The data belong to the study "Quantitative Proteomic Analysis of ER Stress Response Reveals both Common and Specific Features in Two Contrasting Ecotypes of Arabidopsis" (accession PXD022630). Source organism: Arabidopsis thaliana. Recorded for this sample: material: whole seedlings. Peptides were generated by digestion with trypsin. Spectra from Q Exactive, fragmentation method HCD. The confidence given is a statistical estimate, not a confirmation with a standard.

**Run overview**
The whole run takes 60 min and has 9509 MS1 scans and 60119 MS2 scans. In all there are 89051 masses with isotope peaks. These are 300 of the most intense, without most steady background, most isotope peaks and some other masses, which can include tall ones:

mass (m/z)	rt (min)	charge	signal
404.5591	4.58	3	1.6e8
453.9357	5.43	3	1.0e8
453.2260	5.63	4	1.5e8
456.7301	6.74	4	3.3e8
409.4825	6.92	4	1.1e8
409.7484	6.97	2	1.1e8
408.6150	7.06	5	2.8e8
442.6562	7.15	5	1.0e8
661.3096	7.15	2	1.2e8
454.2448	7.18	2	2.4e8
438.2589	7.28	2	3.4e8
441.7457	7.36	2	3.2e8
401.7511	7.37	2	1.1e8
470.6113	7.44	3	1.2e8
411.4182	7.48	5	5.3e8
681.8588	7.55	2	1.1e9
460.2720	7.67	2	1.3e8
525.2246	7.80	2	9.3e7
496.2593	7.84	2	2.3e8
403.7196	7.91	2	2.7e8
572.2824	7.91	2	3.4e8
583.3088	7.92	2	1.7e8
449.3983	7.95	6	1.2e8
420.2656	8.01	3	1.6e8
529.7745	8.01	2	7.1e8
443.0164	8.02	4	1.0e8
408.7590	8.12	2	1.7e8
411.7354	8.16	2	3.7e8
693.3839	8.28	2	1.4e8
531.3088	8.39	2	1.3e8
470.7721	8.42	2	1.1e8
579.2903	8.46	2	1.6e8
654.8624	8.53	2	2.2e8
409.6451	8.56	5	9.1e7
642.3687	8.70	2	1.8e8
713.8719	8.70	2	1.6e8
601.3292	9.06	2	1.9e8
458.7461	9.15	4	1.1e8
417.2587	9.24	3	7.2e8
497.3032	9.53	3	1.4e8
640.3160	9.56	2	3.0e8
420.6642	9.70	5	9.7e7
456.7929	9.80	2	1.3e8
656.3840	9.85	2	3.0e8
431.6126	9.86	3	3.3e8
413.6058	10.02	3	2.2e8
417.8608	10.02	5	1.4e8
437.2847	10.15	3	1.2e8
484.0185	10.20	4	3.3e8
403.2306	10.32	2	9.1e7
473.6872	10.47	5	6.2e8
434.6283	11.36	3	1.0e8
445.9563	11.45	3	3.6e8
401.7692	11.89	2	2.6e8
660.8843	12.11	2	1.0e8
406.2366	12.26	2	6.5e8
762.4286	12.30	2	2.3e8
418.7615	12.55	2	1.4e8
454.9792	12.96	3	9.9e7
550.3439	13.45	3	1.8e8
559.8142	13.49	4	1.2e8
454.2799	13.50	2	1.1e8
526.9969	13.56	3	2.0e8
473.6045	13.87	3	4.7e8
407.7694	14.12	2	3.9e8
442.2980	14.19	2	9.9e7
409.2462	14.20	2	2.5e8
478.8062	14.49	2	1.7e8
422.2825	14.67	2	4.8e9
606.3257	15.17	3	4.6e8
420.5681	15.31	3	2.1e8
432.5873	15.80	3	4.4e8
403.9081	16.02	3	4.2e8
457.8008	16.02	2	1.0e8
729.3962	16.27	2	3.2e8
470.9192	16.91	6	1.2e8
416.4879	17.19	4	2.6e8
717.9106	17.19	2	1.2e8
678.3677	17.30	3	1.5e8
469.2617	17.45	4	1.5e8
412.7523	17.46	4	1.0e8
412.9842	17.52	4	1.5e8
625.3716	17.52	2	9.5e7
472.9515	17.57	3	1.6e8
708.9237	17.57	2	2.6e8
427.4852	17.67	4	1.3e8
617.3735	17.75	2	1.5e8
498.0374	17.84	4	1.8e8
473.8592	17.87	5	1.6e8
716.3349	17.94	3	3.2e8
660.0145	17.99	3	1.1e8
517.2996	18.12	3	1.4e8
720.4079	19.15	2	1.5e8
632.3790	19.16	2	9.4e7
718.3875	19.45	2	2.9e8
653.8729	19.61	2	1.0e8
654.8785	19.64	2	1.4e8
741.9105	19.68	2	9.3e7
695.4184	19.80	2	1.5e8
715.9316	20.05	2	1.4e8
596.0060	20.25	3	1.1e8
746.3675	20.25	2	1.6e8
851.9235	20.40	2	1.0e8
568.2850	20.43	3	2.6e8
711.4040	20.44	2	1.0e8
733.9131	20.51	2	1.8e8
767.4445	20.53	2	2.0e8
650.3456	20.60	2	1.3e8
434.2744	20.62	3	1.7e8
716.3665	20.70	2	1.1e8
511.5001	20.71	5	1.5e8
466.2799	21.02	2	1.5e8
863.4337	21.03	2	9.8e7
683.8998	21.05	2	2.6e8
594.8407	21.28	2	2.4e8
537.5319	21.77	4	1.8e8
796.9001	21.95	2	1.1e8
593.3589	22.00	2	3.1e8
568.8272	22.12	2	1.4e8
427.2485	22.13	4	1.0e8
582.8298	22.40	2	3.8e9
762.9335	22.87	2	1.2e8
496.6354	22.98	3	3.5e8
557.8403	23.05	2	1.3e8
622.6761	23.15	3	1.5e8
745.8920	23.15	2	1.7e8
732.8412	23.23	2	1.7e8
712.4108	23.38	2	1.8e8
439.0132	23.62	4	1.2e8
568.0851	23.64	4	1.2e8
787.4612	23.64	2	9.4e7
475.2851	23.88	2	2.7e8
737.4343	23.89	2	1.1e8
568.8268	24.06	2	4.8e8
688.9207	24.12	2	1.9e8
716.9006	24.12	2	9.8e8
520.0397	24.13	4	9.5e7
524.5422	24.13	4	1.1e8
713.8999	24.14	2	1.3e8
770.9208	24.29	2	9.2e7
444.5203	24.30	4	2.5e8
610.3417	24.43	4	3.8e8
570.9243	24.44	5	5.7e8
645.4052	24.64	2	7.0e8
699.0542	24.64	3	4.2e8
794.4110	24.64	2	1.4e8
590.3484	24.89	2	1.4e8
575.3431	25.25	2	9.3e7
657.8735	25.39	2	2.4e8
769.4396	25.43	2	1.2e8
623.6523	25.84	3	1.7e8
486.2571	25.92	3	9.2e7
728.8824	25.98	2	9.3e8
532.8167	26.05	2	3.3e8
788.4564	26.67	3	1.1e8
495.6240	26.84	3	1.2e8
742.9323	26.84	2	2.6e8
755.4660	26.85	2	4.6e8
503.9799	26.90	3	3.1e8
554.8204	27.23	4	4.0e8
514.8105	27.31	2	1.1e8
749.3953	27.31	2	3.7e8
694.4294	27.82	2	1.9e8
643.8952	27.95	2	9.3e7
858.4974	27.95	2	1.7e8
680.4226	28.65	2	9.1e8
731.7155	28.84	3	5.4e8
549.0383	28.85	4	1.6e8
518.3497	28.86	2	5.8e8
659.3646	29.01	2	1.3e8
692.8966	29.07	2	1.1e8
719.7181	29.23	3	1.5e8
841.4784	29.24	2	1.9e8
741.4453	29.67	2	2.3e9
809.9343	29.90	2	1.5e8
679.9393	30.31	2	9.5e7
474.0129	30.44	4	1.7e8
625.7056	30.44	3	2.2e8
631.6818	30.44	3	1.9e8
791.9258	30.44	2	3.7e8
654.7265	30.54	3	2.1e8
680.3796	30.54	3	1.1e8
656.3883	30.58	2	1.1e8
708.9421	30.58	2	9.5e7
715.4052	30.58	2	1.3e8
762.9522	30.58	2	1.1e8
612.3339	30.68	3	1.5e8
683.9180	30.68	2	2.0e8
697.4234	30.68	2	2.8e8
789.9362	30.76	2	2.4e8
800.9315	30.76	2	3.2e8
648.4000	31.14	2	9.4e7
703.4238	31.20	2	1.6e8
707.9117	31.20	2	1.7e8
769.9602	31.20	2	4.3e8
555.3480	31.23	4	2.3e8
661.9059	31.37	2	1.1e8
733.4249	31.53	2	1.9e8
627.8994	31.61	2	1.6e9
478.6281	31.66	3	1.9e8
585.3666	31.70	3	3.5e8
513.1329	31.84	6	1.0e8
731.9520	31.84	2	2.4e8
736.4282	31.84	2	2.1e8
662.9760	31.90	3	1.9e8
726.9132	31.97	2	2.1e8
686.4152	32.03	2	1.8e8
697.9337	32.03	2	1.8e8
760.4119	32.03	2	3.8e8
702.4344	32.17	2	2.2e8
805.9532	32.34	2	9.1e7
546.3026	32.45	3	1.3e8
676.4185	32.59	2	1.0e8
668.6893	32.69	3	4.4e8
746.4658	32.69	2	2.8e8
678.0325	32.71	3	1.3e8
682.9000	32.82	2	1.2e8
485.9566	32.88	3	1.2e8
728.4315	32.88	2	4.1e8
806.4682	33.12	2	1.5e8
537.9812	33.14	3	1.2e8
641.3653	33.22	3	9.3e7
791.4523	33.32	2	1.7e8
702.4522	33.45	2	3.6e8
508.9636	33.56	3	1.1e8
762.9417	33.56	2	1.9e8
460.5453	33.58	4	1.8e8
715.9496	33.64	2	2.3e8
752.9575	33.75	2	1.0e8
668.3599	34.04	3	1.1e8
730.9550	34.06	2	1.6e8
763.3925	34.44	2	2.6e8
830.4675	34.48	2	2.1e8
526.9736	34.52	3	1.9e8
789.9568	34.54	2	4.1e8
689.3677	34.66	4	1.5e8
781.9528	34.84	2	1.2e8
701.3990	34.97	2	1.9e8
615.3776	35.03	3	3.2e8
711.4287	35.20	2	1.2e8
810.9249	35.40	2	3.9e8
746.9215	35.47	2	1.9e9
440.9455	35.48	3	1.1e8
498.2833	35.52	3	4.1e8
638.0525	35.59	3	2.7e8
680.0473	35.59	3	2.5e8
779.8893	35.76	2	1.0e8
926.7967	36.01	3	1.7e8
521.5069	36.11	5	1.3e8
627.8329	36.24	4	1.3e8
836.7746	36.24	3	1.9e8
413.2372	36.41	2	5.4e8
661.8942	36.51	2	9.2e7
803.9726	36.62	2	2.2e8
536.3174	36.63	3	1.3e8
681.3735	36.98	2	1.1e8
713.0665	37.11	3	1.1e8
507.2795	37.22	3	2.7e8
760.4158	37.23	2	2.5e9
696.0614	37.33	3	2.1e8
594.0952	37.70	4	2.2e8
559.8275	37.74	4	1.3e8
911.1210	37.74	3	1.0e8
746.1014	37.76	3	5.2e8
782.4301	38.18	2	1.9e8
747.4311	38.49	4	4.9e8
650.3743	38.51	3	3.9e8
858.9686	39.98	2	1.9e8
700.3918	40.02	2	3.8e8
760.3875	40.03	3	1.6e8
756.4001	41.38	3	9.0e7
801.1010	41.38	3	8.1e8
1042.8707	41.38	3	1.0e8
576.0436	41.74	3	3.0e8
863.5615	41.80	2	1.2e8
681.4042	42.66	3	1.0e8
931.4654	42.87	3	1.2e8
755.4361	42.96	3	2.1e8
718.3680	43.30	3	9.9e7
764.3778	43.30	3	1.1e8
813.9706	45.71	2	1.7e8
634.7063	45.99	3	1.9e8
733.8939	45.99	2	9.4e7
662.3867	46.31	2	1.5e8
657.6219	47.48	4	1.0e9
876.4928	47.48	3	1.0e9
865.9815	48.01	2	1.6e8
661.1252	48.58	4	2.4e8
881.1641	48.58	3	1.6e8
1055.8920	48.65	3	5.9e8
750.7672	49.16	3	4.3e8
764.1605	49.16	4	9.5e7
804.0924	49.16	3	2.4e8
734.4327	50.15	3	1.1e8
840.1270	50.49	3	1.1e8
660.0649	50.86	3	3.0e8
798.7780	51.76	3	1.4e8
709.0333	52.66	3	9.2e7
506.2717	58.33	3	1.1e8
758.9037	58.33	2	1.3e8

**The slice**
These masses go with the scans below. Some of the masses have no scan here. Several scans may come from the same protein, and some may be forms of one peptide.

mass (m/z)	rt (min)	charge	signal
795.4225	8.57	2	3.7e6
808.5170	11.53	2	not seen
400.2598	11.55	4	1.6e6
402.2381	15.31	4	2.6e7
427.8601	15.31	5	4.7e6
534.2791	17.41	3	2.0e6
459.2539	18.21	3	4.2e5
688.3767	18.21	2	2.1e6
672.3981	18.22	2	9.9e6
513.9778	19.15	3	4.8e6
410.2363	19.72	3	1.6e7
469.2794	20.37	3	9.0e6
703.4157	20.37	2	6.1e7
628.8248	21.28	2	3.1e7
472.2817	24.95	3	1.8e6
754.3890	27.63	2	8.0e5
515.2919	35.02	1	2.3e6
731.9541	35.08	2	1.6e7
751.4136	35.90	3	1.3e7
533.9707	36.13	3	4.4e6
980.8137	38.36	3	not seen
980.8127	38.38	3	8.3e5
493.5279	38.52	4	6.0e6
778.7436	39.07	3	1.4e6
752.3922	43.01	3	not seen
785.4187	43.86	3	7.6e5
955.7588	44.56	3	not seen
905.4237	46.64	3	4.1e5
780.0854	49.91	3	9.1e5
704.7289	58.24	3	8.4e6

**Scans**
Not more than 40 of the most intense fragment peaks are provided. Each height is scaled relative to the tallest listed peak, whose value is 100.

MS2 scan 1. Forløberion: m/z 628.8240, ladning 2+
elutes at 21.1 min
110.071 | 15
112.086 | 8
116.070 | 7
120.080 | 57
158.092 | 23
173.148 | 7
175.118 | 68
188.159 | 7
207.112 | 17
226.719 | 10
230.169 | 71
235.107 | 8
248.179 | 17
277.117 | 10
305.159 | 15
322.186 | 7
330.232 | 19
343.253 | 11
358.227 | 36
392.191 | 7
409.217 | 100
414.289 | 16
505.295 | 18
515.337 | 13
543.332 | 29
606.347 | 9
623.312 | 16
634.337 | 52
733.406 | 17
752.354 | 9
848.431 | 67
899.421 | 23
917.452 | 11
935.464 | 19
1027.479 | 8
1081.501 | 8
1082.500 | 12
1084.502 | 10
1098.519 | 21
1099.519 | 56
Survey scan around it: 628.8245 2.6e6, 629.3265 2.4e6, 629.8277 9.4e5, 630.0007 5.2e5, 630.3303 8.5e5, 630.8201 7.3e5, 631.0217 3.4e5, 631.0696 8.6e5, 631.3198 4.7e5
Possible peptides:
1. (tmt)-QFEVDSFR - 0.99
Annotation: 409.217 y3, 230.169 tag ion, 175.118 y1, 848.431 b5, 120.080 Imm-F, 634.337 b3, 358.227 b1, 899.421 y7, 158.092 y1-NH3, 330.232 a1, 935.464 b6, 505.295 b2, 207.112 int. SF-CO, 733.406 b4, 623.312 y5, 305.159 y2-NH3, 917.452 b6-H2O, 277.117 int. FE, 606.347 a3, 752.354 y6, 112.086 Imm-R-NH3, 235.107 int. SF, 392.191 y3-NH3, 322.186 y2

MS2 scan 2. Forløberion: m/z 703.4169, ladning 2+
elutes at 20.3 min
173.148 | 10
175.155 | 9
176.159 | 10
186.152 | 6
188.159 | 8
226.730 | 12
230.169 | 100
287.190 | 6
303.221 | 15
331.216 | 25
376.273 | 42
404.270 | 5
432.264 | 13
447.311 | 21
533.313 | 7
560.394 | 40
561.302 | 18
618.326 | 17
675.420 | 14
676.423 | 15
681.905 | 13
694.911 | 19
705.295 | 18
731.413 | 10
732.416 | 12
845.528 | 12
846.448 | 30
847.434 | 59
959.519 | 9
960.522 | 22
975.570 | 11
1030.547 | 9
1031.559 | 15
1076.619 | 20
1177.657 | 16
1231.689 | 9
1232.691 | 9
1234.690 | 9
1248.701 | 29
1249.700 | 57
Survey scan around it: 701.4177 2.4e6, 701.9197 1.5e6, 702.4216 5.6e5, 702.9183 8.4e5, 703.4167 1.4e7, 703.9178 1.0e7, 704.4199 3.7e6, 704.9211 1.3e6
Possible peptides:
1. (tmt)-TTEGIDLAK(tmt) - 0.99
Annotation: 230.169 tag ion, 376.273 y1, 560.394 y3, 331.216 b1, 447.311 y2, 561.302 b3, 618.326 b4, 303.221 a1, 675.420 y4, 432.264 b2, 845.528 y6, 731.413 b5, 959.519 b7, 1030.547 b8, 533.313 a3, 404.270 a2

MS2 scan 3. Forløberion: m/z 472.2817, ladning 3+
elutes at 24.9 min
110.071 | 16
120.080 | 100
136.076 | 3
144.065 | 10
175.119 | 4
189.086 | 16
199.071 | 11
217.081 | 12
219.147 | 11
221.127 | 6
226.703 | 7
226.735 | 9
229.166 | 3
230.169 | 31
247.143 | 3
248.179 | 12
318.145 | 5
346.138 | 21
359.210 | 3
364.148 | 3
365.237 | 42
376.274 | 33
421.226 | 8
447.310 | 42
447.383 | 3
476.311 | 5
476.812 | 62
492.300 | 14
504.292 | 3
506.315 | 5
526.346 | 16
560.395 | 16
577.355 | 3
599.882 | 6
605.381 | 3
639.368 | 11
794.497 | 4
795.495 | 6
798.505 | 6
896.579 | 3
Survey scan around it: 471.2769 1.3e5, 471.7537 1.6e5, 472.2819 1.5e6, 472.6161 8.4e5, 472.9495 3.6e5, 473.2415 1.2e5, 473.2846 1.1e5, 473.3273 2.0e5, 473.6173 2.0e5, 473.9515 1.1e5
Possible peptides:
1. (tmt)-YFVESIAK(tmt) - 0.65
Annotation: 120.080 Imm-F, 447.310 y2, 365.237 a1, 376.274 y1, 230.169 tag ion, 560.395 y3, 189.086 int. ES-CO, 217.081 int. ES, 199.071 int. ES-H2O, 639.368 b3, 219.147 int. FV-CO, 136.076 Imm-Y, 247.143 int. FV

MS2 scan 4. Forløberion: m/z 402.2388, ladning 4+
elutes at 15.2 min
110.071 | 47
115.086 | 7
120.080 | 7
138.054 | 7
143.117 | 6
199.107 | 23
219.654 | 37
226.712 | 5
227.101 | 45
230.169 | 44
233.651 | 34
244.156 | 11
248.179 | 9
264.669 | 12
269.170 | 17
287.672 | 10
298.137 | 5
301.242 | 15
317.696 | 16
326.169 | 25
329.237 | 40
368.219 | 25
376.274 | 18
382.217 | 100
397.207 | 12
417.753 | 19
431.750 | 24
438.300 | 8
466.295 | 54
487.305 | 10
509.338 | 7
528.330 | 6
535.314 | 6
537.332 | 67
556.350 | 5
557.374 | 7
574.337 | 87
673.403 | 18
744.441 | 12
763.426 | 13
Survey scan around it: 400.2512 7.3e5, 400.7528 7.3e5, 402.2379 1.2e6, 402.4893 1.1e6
Possible peptides:
1. (tmt)-VHAPEVAVDT(-h2o)K(tmt) - 0.70
2. (tmt)-VHAPEVAVD(-h2o)TK(tmt) - 0.20
Too few site-determining ions to place the modification firmly.
Annotation (first sequence): 382.217 b5(2+), 574.337 y3, 537.332 b3, 466.295 b2, 110.071 Imm-H, 227.101 int. PE, 230.169 tag ion, 329.237 b1, 233.651 b2(2+), 326.169 int. PEV, 431.750 b6(2+), 199.107 int. PE-CO, 376.274 y1, 673.403 y4, 269.170 b3(2+), 317.696 b4(2+), 301.242 a1, 763.426 b5, 744.441 y5, 397.207 int. APEV, 287.672 y3(2+), 438.300 a2, 509.338 a3, 298.137 int. APE

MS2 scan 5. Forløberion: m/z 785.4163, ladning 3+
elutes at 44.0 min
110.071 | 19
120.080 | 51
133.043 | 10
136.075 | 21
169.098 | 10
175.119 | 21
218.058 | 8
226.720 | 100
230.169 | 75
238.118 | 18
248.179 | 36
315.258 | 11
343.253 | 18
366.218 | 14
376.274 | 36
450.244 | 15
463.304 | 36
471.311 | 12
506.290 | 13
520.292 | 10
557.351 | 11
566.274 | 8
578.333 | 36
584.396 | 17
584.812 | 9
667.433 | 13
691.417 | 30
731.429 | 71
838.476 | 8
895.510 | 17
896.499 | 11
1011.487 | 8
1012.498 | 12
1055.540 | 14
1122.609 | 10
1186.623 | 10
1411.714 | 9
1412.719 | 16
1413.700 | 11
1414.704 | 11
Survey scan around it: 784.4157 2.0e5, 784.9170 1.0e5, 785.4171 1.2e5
Possible peptides:
1. (tmt)-LQIM(ox)PGTAELC(cam)GFLDSK(tmt) - 0.99
Annotation: 230.169 tag ion, 731.429 b4, 120.080 Imm-F, 376.274 y1, 578.333 y3, 463.304 y2, 691.417 y4, 343.253 b1, 584.396 b3, 895.510 y6, 1055.540 y7, 667.433 b4-CH4SO, 471.311 b2, 315.258 a1, 896.499 y6 13C, 1186.623 b9, 133.043 Imm-C(cam), 584.812 y8(2+), 838.476 y5, 218.058 int. C(cam)G

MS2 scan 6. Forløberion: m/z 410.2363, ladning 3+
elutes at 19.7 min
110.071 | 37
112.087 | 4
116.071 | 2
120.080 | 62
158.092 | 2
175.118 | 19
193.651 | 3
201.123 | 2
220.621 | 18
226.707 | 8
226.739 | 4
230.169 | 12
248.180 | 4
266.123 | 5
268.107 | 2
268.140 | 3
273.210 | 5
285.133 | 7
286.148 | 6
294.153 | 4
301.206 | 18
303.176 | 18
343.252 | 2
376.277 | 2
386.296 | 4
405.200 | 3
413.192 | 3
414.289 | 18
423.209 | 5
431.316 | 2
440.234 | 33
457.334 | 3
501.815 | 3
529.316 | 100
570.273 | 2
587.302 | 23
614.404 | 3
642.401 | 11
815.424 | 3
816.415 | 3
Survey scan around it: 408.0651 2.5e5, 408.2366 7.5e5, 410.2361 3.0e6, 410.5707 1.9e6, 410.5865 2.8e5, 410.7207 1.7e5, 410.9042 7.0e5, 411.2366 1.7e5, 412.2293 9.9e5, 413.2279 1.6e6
Possible peptides:
1. (tmt)-AIDIFHQR - 0.99
Annotation: 529.316 b3, 120.080 Imm-F, 110.071 Imm-H, 440.234 y3, 587.302 y4, 175.118 y1, 220.621 y3(2+), 301.206 b1, 414.289 b2, 303.176 y2, 230.169 tag ion, 642.401 b4, 285.133 int. FH, 286.148 y2-NH3, 273.210 a1, 266.123 int. HQ, 423.209 y3-NH3, 294.153 y4(2+), 386.296 a2, 112.087 Imm-R-NH3, 614.404 a4, 413.192 int. FHQ, 158.092 y1-NH3, 570.273 y4-NH3

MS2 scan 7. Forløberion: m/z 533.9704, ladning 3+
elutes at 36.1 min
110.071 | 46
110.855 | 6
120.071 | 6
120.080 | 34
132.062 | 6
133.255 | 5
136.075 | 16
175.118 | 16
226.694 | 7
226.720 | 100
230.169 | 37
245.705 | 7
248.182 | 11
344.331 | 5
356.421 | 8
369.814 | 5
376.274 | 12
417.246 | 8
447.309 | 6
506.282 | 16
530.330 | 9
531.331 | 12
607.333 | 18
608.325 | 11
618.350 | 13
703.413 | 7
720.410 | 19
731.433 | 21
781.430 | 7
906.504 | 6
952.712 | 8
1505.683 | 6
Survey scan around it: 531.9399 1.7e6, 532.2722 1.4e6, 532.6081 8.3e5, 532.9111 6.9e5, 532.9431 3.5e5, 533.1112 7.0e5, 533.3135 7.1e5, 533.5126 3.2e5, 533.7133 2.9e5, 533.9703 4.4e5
Possible peptides:
1. (tmt)-FETLVNHLIER - 0.99
Annotation: 110.071 Imm-H, 230.169 tag ion, 120.080 Imm-F, 720.410 b4, 607.333 b3, 506.282 b2, 175.118 y1, 530.330 y4, 417.246 y3, 781.430 y6

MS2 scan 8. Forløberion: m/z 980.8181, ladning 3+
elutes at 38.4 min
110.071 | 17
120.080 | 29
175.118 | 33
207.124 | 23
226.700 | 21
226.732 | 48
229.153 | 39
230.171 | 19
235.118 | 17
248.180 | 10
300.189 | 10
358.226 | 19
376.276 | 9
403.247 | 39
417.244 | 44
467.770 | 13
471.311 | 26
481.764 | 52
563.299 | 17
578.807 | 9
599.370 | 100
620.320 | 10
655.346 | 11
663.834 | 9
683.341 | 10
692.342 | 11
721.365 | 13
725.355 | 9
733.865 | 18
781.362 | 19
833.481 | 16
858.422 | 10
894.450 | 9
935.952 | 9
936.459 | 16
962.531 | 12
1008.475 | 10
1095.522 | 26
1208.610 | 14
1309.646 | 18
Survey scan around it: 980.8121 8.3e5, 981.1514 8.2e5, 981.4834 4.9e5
Possible peptides:
1. (tmt)-QLQPHEYNSGTFTLSNLGMFGVDR - 0.99
Annotation: 599.370 b3, 481.764 b6(2+), 417.244 b5(2+), 175.118 y1, 120.080 Imm-F, 471.311 b2, 1095.522 y10, 207.124 int. PH-CO, 230.171 tag ion, 358.226 b1, 781.362 y7, 1309.646 y12, 733.865 b11-H2O(2+), 235.118 int. PH, 110.071 Imm-H, 563.299 b7(2+), 833.481 b5, 1208.610 y11, 962.531 b6, 692.342 b10(2+), 1008.475 y9, 683.341 b10-H2O(2+), 620.320 b8(2+), 858.422 b13-NH3(2+), 894.450 y8, 663.834 b9(2+)

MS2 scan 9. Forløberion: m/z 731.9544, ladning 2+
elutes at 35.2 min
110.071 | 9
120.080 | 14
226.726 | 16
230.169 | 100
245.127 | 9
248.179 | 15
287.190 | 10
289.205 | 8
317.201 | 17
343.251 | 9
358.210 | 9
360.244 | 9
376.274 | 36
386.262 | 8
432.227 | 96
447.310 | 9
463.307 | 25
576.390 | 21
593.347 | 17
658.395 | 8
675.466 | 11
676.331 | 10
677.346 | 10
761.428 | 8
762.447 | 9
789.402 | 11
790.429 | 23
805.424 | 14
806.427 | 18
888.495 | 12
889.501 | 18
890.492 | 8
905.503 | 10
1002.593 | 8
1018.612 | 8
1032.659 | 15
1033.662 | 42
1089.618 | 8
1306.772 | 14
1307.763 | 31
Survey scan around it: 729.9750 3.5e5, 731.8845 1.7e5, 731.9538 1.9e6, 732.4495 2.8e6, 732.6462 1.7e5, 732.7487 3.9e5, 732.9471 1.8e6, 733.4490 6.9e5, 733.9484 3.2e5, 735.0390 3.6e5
Possible peptides:
1. (tmt)-GVTMTALLAK(tmt) - 0.90
Annotation: 230.169 tag ion, 376.274 y1, 790.429 b6, 287.190 b1, 447.310 y2, 386.262 b2
Probably mixed in: (tmt)-SDPFLVISK(tmt) [z=2] - 432.227 b2, 463.307 y2, 576.390 y3, 675.466 y4, 888.495 b6, 1032.659 y7

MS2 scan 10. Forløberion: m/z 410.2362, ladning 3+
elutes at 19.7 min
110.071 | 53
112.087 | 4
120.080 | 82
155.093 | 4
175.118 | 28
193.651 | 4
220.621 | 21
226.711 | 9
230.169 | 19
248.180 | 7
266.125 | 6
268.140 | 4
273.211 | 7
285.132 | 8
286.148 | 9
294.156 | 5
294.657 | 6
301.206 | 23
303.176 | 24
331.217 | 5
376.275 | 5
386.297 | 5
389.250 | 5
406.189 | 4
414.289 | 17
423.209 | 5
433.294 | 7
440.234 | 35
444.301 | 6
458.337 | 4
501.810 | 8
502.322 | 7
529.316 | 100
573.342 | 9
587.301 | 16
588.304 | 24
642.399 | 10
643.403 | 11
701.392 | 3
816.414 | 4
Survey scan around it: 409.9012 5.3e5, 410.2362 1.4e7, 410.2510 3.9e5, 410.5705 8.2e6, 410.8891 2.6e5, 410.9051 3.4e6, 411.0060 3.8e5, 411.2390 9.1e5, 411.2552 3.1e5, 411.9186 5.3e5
Same precursor as scan 6 and at about the same time. Recurring here: scan 6's b3, b4, y1, y2, y3, y3(2+), y4 and y4(2+).
Possible peptides:
1. (tmt)-AIDIFHQR - 0.99
Annotation: 529.316 b3, 120.080 Imm-F, 110.071 Imm-H, 440.234 y3, 175.118 y1, 303.176 y2, 301.206 b1, 220.621 y3(2+), 230.169 tag ion, 414.289 b2, 587.301 y4, 642.399 b4, 286.148 y2-NH3, 285.132 int. FH, 273.211 a1, 266.125 int. HQ, 423.209 y3-NH3, 386.297 a2, 294.156 y4(2+), 112.087 Imm-R-NH3

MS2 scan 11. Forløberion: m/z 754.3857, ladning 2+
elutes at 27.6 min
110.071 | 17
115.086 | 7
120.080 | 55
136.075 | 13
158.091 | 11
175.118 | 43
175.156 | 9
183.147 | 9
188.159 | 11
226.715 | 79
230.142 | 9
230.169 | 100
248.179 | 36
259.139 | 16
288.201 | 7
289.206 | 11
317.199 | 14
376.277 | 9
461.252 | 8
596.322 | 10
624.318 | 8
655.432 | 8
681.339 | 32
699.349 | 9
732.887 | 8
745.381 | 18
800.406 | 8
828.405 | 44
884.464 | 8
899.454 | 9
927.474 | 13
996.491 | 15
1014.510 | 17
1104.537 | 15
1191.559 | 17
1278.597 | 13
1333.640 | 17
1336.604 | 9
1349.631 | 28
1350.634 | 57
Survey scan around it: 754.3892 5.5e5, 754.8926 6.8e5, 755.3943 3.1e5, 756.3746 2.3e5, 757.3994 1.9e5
Possible peptides:
1. (tmt)-SSGYGFVSFATR - 0.99
Annotation: 230.169 tag ion, 120.080 Imm-F, 828.405 b6, 175.118 y1, 681.339 b5, 745.381 prec-H2O(2+), 1014.510 b8, 1191.559 y11, 1333.640 b11, 259.139 y2-NH3, 1104.537 y10, 996.491 b8-H2O, 317.199 b1, 136.075 Imm-Y, 927.474 b7, 289.206 a1, 158.091 y1-NH3, 596.322 a4, 624.318 b4, 800.406 a6, 461.252 b3, 884.464 y8

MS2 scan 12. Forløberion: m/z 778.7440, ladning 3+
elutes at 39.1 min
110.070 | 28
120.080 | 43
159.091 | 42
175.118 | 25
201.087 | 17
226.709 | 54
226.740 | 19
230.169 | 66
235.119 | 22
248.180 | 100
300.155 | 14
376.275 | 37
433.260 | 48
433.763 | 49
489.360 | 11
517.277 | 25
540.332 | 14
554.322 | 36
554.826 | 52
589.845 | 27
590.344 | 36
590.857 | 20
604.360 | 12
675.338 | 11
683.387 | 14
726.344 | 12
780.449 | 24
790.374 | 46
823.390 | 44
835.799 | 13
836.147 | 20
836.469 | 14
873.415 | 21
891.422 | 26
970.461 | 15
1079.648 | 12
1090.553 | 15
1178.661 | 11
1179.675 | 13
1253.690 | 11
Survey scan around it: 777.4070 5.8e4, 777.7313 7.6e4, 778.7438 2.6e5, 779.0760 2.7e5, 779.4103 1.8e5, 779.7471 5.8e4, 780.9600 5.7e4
Possible peptides:
1. (tmt)-K(tmt)YDLEAWFPSSETFR - 0.99
Annotation: 230.169 tag ion, 433.763 b3(2+) 13C, 433.260 b3(2+), 823.390 y7, 120.080 Imm-F, 159.091 Imm-W, 590.344 b6(2+) 13C, 554.322 b5(2+), 589.845 b6(2+), 175.118 y1, 970.461 y8, 1179.675 b6 13C, 726.344 y6, 1178.661 b6

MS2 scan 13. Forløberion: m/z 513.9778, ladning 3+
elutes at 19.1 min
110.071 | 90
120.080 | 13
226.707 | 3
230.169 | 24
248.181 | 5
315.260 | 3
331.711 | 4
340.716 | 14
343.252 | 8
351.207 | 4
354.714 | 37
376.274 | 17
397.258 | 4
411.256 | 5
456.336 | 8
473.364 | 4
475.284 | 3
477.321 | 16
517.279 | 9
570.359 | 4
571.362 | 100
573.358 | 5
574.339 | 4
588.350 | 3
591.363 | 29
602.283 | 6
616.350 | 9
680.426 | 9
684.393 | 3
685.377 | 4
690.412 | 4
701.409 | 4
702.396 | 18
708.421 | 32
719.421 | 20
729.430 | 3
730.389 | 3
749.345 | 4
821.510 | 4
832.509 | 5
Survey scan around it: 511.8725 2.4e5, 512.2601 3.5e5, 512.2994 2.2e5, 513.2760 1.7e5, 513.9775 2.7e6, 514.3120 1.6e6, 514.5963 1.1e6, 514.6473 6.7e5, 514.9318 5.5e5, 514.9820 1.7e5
Possible peptides:
1. (tmt)-LLDHLQNTK(tmt) - 0.99
Annotation: 571.362 b3, 110.071 Imm-H, 354.714 b4(2+), 708.421 b4, 591.363 y3, 230.169 tag ion, 719.421 y4, 702.396 y4-NH3, 376.274 y1, 477.321 y2, 680.426 a4, 456.336 b2, 343.252 b1, 573.358 y3-H2O, 411.256 b5(2+), 832.509 y5, 574.339 y3-NH3, 690.412 b4-H2O, 821.510 b5, 701.409 y4-H2O, 351.207 y4-H2O(2+), 475.284 b6(2+), 315.260 a1

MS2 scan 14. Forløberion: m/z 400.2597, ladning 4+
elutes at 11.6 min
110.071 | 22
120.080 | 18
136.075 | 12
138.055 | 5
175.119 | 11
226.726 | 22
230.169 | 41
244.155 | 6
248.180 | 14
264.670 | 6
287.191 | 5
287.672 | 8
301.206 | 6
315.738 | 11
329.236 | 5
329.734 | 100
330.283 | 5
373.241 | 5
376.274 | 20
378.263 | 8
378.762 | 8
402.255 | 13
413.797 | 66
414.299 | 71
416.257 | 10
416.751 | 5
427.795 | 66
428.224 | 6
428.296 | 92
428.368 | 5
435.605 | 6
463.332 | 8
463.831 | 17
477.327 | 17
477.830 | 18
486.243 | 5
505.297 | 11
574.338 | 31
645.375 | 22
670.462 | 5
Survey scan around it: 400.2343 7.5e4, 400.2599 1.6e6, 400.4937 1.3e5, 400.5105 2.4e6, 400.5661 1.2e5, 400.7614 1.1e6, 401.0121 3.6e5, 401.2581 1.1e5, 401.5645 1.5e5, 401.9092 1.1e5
Possible peptides:
1. (tmt)-AK(tmt)PVVADT(-h2o)K(tmt) - 0.50
2. (tmt)-AK(tmt)PVVAD(-h2o)TK(tmt) - 0.35
Too few site-determining ions to place the modification firmly.
Annotation (first sequence): 329.734 b2(2+), 427.795 b4(2+), 230.169 tag ion, 574.338 y3, 645.375 y4, 376.274 y1, 477.830 b5(2+) 13C, 477.327 b5(2+), 378.263 b3(2+), 287.672 y3(2+), 301.206 b1

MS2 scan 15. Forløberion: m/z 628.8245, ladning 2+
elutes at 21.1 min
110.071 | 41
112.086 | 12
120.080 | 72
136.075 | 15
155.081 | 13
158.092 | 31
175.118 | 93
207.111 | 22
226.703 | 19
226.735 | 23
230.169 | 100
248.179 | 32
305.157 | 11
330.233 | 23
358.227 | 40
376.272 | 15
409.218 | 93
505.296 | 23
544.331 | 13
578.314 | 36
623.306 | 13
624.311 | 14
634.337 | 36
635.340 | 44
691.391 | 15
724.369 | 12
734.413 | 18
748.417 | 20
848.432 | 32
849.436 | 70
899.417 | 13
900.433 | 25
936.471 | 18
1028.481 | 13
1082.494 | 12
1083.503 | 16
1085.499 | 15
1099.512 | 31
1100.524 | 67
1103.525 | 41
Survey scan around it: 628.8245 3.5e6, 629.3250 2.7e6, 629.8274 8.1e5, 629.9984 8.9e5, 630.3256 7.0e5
Same precursor as scan 1 and at about the same time. Recurring here: scan 1's b1, b2, b3, b5, y1, y3, y5 and y7.
Possible peptides:
1. (tmt)-QFEVDSFR - 0.99
Annotation: 230.169 tag ion, 409.218 y3, 175.118 y1, 120.080 Imm-F, 358.227 b1, 634.337 b3, 848.432 b5, 158.092 y1-NH3, 330.233 a1, 505.296 b2, 623.306 y5, 899.417 y7, 112.086 Imm-R-NH3, 305.157 y2-NH3

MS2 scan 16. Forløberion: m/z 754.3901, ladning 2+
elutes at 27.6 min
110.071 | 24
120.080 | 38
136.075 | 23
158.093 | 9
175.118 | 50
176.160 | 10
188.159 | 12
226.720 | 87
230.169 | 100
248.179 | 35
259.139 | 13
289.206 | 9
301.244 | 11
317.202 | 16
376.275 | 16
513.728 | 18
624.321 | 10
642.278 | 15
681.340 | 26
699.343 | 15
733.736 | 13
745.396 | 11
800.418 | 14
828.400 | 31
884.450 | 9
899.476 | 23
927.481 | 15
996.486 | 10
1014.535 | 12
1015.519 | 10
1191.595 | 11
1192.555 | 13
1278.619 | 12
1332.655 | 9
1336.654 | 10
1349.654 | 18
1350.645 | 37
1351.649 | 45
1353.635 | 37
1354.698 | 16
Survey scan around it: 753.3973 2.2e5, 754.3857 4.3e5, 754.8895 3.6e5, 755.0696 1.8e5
Same precursor as scan 11 and at about the same time. Recurring here: scan 11's b1, b4, b5, b6, b7, y1 and y8.
Possible peptides:
1. (tmt)-SSGYGFVSFATR - 0.99
Annotation: 230.169 tag ion, 175.118 y1, 120.080 Imm-F, 828.400 b6, 681.340 b5, 136.075 Imm-Y, 899.476 a7, 317.202 b1, 927.481 b7, 800.418 a6, 259.139 y2-NH3, 1014.535 b8, 745.396 prec-H2O(2+), 1191.595 y11, 624.321 b4, 996.486 b8-H2O, 289.206 a1, 158.093 y1-NH3, 884.450 y8

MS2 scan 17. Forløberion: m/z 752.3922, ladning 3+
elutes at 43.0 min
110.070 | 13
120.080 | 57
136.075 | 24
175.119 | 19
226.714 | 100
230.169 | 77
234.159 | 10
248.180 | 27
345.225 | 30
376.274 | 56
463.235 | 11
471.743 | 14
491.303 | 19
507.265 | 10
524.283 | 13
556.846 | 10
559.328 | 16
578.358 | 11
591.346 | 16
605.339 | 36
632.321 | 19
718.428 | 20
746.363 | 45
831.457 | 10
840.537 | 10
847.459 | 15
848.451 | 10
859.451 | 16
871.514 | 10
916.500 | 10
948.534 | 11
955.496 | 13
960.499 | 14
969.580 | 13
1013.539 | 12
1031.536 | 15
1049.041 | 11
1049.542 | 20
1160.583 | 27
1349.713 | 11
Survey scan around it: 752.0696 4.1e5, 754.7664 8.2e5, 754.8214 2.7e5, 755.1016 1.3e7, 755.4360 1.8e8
Possible peptides:
1. (tmt)-SWENLTAEFTEINDK(tmt) - 0.90
Annotation: 230.169 tag ion, 120.080 Imm-F, 376.274 y1, 746.363 b4, 605.339 y3, 1160.583 b8, 718.428 y4, 632.321 b3, 491.303 y2, 859.451 b5, 1031.536 b7, 847.459 y5, 960.499 b6, 1013.539 b7-H2O, 948.534 y6, 848.451 y5 13C, 831.457 a5

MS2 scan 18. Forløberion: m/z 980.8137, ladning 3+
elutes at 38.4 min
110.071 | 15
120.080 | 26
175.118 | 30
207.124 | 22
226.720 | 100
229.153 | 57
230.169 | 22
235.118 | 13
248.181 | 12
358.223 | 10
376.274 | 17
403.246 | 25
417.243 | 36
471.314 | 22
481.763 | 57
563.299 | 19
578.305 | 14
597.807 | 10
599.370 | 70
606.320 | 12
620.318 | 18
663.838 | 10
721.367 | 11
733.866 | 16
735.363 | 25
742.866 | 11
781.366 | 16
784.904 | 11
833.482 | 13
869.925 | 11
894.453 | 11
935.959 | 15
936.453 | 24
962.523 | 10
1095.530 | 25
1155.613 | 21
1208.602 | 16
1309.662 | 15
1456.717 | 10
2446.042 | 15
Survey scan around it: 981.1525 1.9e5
The same precursor as scan 8 and at about the same time. Recurring here: scan 8's b8(2+), b9(2+), y1, y7, y8, y10, y11 and y12.
Possible peptides:
1. (tmt)-QLQPHEYNSGTFTLSNLGMFGVDR - 0.99
Annotation: 599.370 b3, 481.763 b6(2+), 417.243 b5(2+), 175.118 y1, 120.080 Imm-F, 1095.530 y10, 207.124 int. PH-CO, 230.169 tag ion, 471.314 b2, 563.299 b7(2+), 620.318 b8(2+), 1208.602 y11, 733.866 b11-H2O(2+), 781.366 y7, 110.071 Imm-H, 1309.662 y12, 235.118 int. PH, 833.482 b5, 742.866 b11(2+), 894.453 y8, 663.838 b9(2+), 358.223 b1, 962.523 b6, 1456.717 y13

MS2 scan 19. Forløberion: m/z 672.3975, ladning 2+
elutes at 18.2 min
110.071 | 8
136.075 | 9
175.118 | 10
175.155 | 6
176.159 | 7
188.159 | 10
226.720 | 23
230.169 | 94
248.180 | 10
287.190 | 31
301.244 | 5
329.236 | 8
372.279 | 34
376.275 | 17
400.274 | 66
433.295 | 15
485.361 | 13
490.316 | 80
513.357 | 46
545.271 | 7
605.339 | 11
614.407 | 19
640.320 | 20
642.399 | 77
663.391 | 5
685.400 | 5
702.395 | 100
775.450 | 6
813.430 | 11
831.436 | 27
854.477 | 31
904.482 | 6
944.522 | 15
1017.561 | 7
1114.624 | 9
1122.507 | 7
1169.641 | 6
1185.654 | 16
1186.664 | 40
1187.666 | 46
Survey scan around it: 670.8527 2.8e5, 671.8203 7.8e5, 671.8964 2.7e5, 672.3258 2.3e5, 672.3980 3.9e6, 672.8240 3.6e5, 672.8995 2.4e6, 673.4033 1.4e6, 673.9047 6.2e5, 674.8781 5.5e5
Possible peptides:
1. (ac)-K(tmt)LEPDNK(tmt) - 0.70
Annotation: 702.395 y4, 230.169 tag ion, 490.316 y2, 642.399 b3, 400.274 b1, 513.357 b2, 372.279 a1, 854.477 b5, 831.436 y5, 614.407 a3, 376.275 y1, 944.522 y6, 485.361 a2, 813.430 y5-H2O, 605.339 y3, 663.391 prec-H2O(2+)

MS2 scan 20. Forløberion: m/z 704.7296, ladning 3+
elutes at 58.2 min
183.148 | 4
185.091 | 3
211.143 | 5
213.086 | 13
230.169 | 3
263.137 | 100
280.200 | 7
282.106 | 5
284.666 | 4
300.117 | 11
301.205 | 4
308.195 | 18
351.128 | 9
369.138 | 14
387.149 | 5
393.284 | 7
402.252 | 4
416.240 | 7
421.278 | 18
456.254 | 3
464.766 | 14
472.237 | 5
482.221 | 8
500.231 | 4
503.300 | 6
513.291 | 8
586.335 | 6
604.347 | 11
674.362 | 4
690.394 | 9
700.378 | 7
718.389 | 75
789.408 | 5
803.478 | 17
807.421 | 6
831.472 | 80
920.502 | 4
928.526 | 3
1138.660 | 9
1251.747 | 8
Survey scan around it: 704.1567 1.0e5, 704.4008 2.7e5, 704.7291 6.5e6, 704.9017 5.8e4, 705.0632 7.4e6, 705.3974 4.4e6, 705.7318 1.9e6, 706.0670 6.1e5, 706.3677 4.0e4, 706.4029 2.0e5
Possible peptides:
1. (tmt)-ATTTNLPPLLPDSSIVPF - 0.99
Annotation: 263.137 y2, 831.472 b6, 718.389 b5, 308.195 int. LPP, 421.278 int. LPPL, 803.478 a6, 213.086 int. PD, 604.347 b4, 300.117 int. PDS, 1138.660 b9, 690.394 a5, 1251.747 b10, 700.378 b5-H2O, 503.300 b3, 586.335 b4-H2O, 387.149 int. PDSS, 211.143 int. LP, 282.106 int. PDS-H2O, 500.231 int. PDSSI, 402.252 b2, 183.148 int. LP-CO, 301.205 b1, 185.091 int. PD-CO, 230.169 tag ion, 928.526 b7

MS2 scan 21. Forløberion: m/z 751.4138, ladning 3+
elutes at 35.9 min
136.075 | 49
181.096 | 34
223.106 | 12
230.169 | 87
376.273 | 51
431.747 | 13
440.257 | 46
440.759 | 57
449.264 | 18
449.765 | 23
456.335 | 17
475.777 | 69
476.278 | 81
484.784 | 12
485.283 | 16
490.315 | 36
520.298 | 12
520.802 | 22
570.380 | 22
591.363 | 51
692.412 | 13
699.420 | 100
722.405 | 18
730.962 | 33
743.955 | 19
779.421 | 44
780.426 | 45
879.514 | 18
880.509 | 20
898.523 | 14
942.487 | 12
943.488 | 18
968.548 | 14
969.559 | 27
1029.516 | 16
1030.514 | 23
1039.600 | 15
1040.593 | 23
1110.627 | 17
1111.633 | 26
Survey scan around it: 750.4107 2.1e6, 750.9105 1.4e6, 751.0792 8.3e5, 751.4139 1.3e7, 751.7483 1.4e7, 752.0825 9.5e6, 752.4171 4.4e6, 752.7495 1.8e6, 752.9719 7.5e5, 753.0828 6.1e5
Possible peptides:
1. (tmt)-IINEPTAAALSYGMTNK(tmt) - 0.99
Annotation: 699.420 b4, 230.169 tag ion, 591.363 y3, 376.273 y1, 136.075 Imm-Y, 779.421 y5, 490.315 y2, 570.380 b3, 722.405 y4, 879.514 b6-H2O, 1110.627 b9, 456.335 b2, 1029.516 y7, 1039.600 b8, 968.548 b7, 942.487 y6

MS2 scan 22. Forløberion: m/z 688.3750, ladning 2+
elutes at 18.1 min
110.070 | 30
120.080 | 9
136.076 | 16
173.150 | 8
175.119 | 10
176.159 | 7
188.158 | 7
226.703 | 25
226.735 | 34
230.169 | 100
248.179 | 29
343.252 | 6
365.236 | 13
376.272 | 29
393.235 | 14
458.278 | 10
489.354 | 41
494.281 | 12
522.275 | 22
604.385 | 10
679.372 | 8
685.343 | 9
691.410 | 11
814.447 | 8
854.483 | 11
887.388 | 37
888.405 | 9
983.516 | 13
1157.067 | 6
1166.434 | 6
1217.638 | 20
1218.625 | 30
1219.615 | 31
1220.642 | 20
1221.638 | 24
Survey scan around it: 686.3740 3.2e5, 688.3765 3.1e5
Possible peptides:
1. (tmt)-YEYSDLK(tmt) - 0.99
Annotation: 230.169 tag ion, 489.354 y2, 887.388 b5, 376.272 y1, 522.275 b2, 136.076 Imm-Y, 393.235 b1, 365.236 a1, 983.516 y6, 494.281 a2, 691.410 y4, 854.483 y5, 604.385 y3, 685.343 b3, 888.405 b5 13C, 679.372 prec-H2O(2+)

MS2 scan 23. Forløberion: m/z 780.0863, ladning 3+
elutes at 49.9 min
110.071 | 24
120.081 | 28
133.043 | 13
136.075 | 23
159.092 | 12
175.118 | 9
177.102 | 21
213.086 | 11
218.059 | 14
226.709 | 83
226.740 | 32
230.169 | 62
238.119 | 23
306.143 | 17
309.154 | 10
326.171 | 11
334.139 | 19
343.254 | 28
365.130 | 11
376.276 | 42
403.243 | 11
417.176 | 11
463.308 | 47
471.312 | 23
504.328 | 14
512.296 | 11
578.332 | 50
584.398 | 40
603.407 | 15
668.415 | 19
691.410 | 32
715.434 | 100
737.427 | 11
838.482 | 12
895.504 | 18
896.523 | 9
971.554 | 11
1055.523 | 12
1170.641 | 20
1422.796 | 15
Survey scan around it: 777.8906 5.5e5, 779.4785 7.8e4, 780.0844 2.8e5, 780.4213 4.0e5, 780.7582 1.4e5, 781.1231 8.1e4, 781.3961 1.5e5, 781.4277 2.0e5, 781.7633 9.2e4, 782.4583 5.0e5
Compared with scan 5, the neutral mass is about 15.99 Da lighter. The peaks in common include that scan's b3, y1, y2, y3, y4, y5, y6 and y7. Shifted by that mass: scan 5's b4 to 715.434, b9 to 1170.641.
Possible peptides:
1. (tmt)-LQIMPGTAELC(cam)GFLDSK(tmt) - 0.99
Annotation: 715.434 b4, 230.169 tag ion, 578.332 y3, 463.308 y2, 376.276 y1, 584.398 b3, 691.410 y4, 343.254 b1, 120.081 Imm-F, 471.312 b2, 1170.641 b9, 895.504 y6, 218.059 int. C(cam)G, 133.043 Imm-C(cam), 1055.523 y7, 838.482 y5, 365.130 int. C(cam)GF

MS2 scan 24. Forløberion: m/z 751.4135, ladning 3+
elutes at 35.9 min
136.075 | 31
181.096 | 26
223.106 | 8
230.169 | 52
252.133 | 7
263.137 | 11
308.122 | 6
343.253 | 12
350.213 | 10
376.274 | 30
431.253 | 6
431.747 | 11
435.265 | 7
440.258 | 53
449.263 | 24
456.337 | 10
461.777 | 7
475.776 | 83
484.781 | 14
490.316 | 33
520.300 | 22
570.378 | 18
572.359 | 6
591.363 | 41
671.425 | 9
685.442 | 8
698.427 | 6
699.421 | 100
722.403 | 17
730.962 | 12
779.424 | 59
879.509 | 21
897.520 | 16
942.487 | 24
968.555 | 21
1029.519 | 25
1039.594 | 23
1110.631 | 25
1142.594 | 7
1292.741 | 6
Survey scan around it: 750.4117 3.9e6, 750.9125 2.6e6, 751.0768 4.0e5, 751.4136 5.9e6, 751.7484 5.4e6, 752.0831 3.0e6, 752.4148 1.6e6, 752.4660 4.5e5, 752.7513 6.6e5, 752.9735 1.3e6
Same precursor as scan 21 and at about the same time. Recurring here: scan 21's b9, y1, y2, y3, y4, y5, y6 and y7.
Possible peptides:
1. (tmt)-IINEPTAAALSYGMTNK(tmt) - 0.99
Annotation: 699.421 b4, 779.424 y5, 230.169 tag ion, 591.363 y3, 490.316 y2, 136.075 Imm-Y, 376.274 y1, 1110.631 b9, 1029.519 y7, 942.487 y6, 1039.594 b8, 968.555 b7, 879.509 b6-H2O, 570.378 b3, 722.403 y4, 897.520 b6, 343.253 b1, 456.337 b2, 671.425 a4, 1142.594 y8, 308.122 int. SYG, 1292.741 b11-H2O

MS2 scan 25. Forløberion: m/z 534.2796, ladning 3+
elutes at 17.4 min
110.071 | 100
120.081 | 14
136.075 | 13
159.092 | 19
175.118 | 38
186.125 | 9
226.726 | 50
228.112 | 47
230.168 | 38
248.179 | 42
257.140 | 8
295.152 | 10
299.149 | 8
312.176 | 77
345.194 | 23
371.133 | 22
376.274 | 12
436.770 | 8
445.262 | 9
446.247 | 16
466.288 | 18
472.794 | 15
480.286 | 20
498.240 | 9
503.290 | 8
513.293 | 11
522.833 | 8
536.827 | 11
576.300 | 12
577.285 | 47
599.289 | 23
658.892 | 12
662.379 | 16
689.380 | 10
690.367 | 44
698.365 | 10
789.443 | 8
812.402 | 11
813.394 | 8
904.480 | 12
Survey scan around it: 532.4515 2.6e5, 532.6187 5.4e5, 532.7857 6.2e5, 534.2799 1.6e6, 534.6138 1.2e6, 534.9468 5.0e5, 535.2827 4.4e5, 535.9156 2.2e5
Possible peptides:
1. (tmt)-N(deam)TMLVNVTADHR - 0.99
Annotation: 110.071 Imm-H, 312.176 y2, 577.285 b3, 690.367 b4, 230.168 tag ion, 175.118 y1, 599.289 y5, 345.194 b1, 446.247 b2, 662.379 a4, 812.402 y7, 698.365 y6, 295.152 y2-NH3, 498.240 y4, 813.394 y7 13C, 789.443 b5

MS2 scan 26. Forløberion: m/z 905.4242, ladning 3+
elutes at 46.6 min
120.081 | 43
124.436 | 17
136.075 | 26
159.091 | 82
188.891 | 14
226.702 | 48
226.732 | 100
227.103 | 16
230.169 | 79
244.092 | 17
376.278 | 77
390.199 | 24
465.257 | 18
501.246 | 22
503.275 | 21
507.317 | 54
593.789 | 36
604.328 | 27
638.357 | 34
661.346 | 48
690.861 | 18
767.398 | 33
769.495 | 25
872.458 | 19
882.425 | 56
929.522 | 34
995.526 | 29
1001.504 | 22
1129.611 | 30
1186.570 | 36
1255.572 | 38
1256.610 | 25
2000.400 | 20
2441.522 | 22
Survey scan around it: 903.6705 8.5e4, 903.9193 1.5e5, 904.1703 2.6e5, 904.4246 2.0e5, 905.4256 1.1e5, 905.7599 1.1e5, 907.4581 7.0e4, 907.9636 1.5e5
Possible peptides:
1. (tmt)-C(cam)ITGPNENASWEMLDEMMK(tmt) - 0.99
Annotation: 159.091 Imm-W, 230.169 tag ion, 376.278 y1, 882.425 y5, 507.317 y2, 661.346 b4, 1255.572 y8, 1186.570 b9, 638.357 y3, 767.398 y4, 995.526 y6, 604.328 b3, 1256.610 b10-NH3, 390.199 b1, 1001.504 b7, 503.275 b2, 872.458 b6, 244.092 int. NE

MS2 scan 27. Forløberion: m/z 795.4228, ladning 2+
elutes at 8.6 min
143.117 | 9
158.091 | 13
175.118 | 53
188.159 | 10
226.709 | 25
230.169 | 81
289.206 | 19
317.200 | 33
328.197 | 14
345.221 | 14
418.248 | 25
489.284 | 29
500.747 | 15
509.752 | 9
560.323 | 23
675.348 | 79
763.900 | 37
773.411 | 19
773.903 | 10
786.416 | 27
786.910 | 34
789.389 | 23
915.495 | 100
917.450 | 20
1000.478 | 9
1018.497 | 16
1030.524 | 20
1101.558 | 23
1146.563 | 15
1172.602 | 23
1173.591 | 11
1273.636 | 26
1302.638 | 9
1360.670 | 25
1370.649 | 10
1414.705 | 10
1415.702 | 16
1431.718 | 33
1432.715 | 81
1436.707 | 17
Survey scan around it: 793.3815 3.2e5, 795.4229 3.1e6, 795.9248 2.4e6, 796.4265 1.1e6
Possible peptides:
1. (tmt)-STAADNQTQVGIR - 0.99
Annotation: 915.495 y8, 230.169 tag ion, 675.348 b5, 175.118 y1, 786.910 prec-NH3(2+), 317.200 b1, 489.284 b3, 786.416 prec-H2O(2+), 1273.636 y12, 418.248 b2, 1172.602 y11, 1101.558 y10, 789.389 b6, 560.323 b4, 1030.524 y9, 917.450 b7, 289.206 a1, 1018.497 b8, 1146.563 b9, 328.197 y3-NH3, 345.221 y3, 158.091 y1-NH3, 1173.591 y11 13C, 1302.638 b11, 1000.478 b8-H2O

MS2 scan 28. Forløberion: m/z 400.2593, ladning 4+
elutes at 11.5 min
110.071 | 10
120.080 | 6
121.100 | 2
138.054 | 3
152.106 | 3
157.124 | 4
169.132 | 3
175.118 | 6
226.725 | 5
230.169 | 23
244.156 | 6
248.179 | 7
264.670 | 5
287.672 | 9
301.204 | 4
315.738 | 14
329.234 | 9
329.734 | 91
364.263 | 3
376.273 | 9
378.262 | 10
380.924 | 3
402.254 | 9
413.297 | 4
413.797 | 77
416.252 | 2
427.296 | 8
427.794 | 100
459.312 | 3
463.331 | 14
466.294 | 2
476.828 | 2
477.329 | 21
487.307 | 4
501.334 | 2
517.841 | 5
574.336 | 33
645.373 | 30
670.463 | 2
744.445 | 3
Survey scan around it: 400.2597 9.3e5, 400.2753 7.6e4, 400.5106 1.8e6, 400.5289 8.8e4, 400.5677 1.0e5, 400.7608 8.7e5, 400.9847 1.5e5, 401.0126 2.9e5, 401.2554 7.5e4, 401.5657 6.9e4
Possible peptides:
1. (tmt)-AK(tmt)PVVADT(-h2o)K(tmt) - 0.70
2. (tmt)-AK(tmt)PVVAD(-h2o)TK(tmt) - 0.15
Too few site-determining ions to place the modification firmly.
Annotation (first sequence): 427.794 b4(2+), 329.734 b2(2+), 574.336 y3, 645.373 y4, 230.169 tag ion, 477.329 b5(2+), 378.262 b3(2+), 287.672 y3(2+), 376.273 y1, 301.204 b1, 459.312 y2, 744.445 y5

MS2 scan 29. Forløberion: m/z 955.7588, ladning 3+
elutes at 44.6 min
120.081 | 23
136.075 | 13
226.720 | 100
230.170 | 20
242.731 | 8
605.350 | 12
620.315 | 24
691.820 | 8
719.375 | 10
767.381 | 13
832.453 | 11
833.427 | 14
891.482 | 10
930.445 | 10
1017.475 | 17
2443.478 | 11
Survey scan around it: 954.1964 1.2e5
Possible peptides:
1. (tmt)-FLDNNSC(cam)DFTGANYSYFPFGSGR - 0.90
Annotation: 620.315 y6, 120.081 Imm-F, 230.170 tag ion, 1017.475 y9, 833.427 b5, 767.381 y7, 136.075 Imm-Y, 605.350 b3, 719.375 b4, 930.445 y8

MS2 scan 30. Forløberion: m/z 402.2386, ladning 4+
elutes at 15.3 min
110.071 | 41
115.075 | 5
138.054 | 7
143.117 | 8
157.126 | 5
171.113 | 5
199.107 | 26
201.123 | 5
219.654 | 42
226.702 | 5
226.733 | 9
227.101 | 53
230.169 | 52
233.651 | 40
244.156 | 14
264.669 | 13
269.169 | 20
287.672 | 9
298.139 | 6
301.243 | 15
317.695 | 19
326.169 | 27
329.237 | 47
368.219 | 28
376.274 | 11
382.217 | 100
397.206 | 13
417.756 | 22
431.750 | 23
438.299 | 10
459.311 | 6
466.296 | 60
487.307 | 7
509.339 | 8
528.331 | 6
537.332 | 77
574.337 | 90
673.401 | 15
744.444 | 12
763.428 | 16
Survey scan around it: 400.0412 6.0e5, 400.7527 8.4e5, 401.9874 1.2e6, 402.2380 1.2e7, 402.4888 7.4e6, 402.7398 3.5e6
Possible peptides:
1. (tmt)-VHAPEVAVDT(-h2o)K(tmt) - 0.80
2. (tmt)-VHAPEVAVD(-h2o)TK(tmt) - 0.05
Too few site-determining ions to place the modification firmly.
Annotation (first sequence): 382.217 b5(2+), 574.337 y3, 537.332 b3, 466.296 b2, 227.101 int. PE, 230.169 tag ion, 329.237 b1, 110.071 Imm-H, 233.651 b2(2+), 326.169 int. PEV, 199.107 int. PE-CO, 431.750 b6(2+), 269.169 b3(2+), 317.695 b4(2+), 763.428 b5, 301.243 a1, 673.401 y4, 397.206 int. APEV, 744.444 y5, 376.274 y1, 438.299 a2, 287.672 y3(2+), 143.117 int. VA-CO, 509.339 a3, 298.139 int. APE, 459.311 y2, 171.113 int. VA

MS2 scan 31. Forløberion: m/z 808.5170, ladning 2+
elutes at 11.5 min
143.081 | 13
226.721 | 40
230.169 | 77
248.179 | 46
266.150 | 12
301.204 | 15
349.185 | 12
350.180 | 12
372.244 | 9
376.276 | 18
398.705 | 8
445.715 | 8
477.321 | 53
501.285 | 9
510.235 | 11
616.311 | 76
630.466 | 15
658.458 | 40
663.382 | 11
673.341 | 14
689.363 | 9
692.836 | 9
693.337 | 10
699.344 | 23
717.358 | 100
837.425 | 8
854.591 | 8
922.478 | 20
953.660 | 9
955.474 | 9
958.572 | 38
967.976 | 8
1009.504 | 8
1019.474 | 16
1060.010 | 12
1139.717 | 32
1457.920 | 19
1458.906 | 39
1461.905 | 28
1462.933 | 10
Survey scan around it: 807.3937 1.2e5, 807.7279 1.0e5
Possible peptides:
1. (tmt)-AK(tmt)PVVADTK(tmt) - 0.99
Annotation: 230.169 tag ion, 477.321 y2, 658.458 b2, 958.572 y7, 1139.717 b7, 376.276 y1, 630.466 a2, 301.204 b1, 663.382 y4, 953.660 b5, 854.591 b4

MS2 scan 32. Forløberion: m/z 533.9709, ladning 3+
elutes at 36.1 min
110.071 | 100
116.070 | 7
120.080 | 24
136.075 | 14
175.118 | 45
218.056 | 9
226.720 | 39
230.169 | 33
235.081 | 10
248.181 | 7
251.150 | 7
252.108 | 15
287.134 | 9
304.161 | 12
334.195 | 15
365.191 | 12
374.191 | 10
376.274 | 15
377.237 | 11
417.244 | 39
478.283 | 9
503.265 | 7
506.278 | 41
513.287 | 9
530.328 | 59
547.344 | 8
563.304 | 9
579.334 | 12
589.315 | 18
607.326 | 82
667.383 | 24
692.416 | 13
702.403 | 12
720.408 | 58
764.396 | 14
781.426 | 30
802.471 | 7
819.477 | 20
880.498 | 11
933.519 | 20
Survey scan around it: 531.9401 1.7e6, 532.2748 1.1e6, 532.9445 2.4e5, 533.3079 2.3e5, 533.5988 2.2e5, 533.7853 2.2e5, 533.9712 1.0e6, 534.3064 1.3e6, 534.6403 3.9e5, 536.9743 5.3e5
Same precursor as scan 7 and at about the same time. Recurring here: that scan's b2, b3, b4, y1, y3, y4 and y6.
Possible peptides:
1. (tmt)-FETLVNHLIER - 0.99
Annotation: 110.071 Imm-H, 607.326 b3, 530.328 y4, 720.408 b4, 175.118 y1, 506.278 b2, 417.244 y3, 230.169 tag ion, 781.426 y6, 667.383 y5, 120.080 Imm-F, 933.519 b6, 819.477 b5, 589.315 b3-H2O, 334.195 y5(2+), 252.108 int. NH, 764.396 y6-NH3, 692.416 a4, 702.403 b4-H2O, 579.334 a3, 304.161 y2, 365.191 int. NHL, 377.237 b1, 880.498 y7, 287.134 y2-NH3, 478.283 a2, 251.150 int. HL

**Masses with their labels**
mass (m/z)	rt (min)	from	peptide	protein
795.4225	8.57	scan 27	(tmt)-STAADNQTQVGIR	HSP70-10
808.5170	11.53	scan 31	(tmt)-AK(tmt)PVVADTK(tmt)	At5g27470
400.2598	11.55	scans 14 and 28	(tmt)-AK(tmt)PVVADT(-h2o)K(tmt) (site uncertain)	At5g27470
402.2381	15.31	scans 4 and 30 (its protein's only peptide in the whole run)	(tmt)-VHAPEVAVDT(-h2o)K(tmt) (site uncertain)	VHA-E1 (rests on one peptide)
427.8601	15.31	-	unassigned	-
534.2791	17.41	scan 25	(tmt)-N(deam)TMLVNVTADHR	LTA2
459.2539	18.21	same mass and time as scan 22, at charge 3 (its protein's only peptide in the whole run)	(tmt)-YEYSDLK(tmt)	DUF7081 domain-containing protein (A0A5S9XF08) (rests on one peptide)
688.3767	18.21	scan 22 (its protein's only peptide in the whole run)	(tmt)-YEYSDLK(tmt)	DUF7081 domain-containing protein (A0A5S9XF08) (rests on one peptide)
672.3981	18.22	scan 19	(ac)-K(tmt)LEPDNK(tmt) (uncertain)	-
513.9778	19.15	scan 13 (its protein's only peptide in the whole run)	(tmt)-LLDHLQNTK(tmt)	RH51 (rests on one peptide)
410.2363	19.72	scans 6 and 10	(tmt)-AIDIFHQR	At2g33255
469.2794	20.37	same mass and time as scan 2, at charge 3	(tmt)-TTEGIDLAK(tmt)	HSP70-10
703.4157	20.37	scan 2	(tmt)-TTEGIDLAK(tmt)	HSP70-10
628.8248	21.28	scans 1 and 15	(tmt)-QFEVDSFR	At5g27470
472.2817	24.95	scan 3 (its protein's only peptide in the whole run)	(tmt)-YFVESIAK(tmt) (uncertain)	ERDJ2B, if the peptide is right (rests on one peptide)
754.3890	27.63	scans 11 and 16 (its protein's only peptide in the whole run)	(tmt)-SSGYGFVSFATR	RRM domain-containing protein (A0A178W0G5) (rests on one peptide)
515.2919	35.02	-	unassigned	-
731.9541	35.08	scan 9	(tmt)-GVTMTALLAK(tmt)	LTA2 (or a close relative)
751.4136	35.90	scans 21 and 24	(tmt)-IINEPTAAALSYGMTNK(tmt)	HSP70-10
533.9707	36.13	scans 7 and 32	(tmt)-FETLVNHLIER	HSP70-10
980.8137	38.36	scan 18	(tmt)-QLQPHEYNSGTFTLSNLGMFGVDR	LTA2
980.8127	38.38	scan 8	(tmt)-QLQPHEYNSGTFTLSNLGMFGVDR	LTA2
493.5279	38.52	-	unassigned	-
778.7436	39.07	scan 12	(tmt)-K(tmt)YDLEAWFPSSETFR	At5g27470
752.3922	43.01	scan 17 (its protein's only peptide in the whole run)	(tmt)-SWENLTAEFTEINDK(tmt)	ORC3 (rests on one peptide)
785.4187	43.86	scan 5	(tmt)-LQIM(ox)PGTAELC(cam)GFLDSK(tmt)	At2g33255
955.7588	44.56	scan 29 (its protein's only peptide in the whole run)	(tmt)-FLDNNSC(cam)DFTGANYSYFPFGSGR	hypothetical protein (A0A7G2EWN6) (rests on one peptide)
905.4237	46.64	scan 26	(tmt)-C(cam)ITGPNENASWEMLDEMMK(tmt)	At5g27470
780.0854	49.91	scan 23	(tmt)-LQIMPGTAELC(cam)GFLDSK(tmt)	At2g33255
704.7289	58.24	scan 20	(tmt)-ATTTNLPPLLPDSSIVPF	LTA2

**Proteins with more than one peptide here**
- Scans 1, 12, 14, 15, 26, 28 and 31: 4 peptides of Serine--tRNA ligase, cytoplasmic (At5g27470, Q39230). These scans cover residues 46-53, 295-313, 343-357 and 437-445 of its 451 residues.
- Scans 2, 7, 21, 24, 27 and 32: 4 peptides of Heat shock 70 kDa protein 10, mitochondrial (HSP70-10, Q9LDZ0). These scans cover residues 223-239, 295-303, 354-364 and 476-488 of its 682 residues.
- Scans 5, 6, 10 and 23: 2 peptides of Haloacid dehalogenase-like hydrolase domain-containing protein At2g33255 (At2g33255, Q8RYE9). These scans cover residues 107-123 and 137-144 of its 245 residues.
- Scans 8, 9, 18, 20 and 25: 4 peptides of Dihydrolipoyllysine-residue acetyltransferase component 4 of pyruvate dehydrogenase complex, chloroplastic (LTA2, Q9SQI8). These scans cover residues 247-264, 306-315, 386-409 and 443-454 of its 480 residues. 1 of the peptides could also come from a close relative.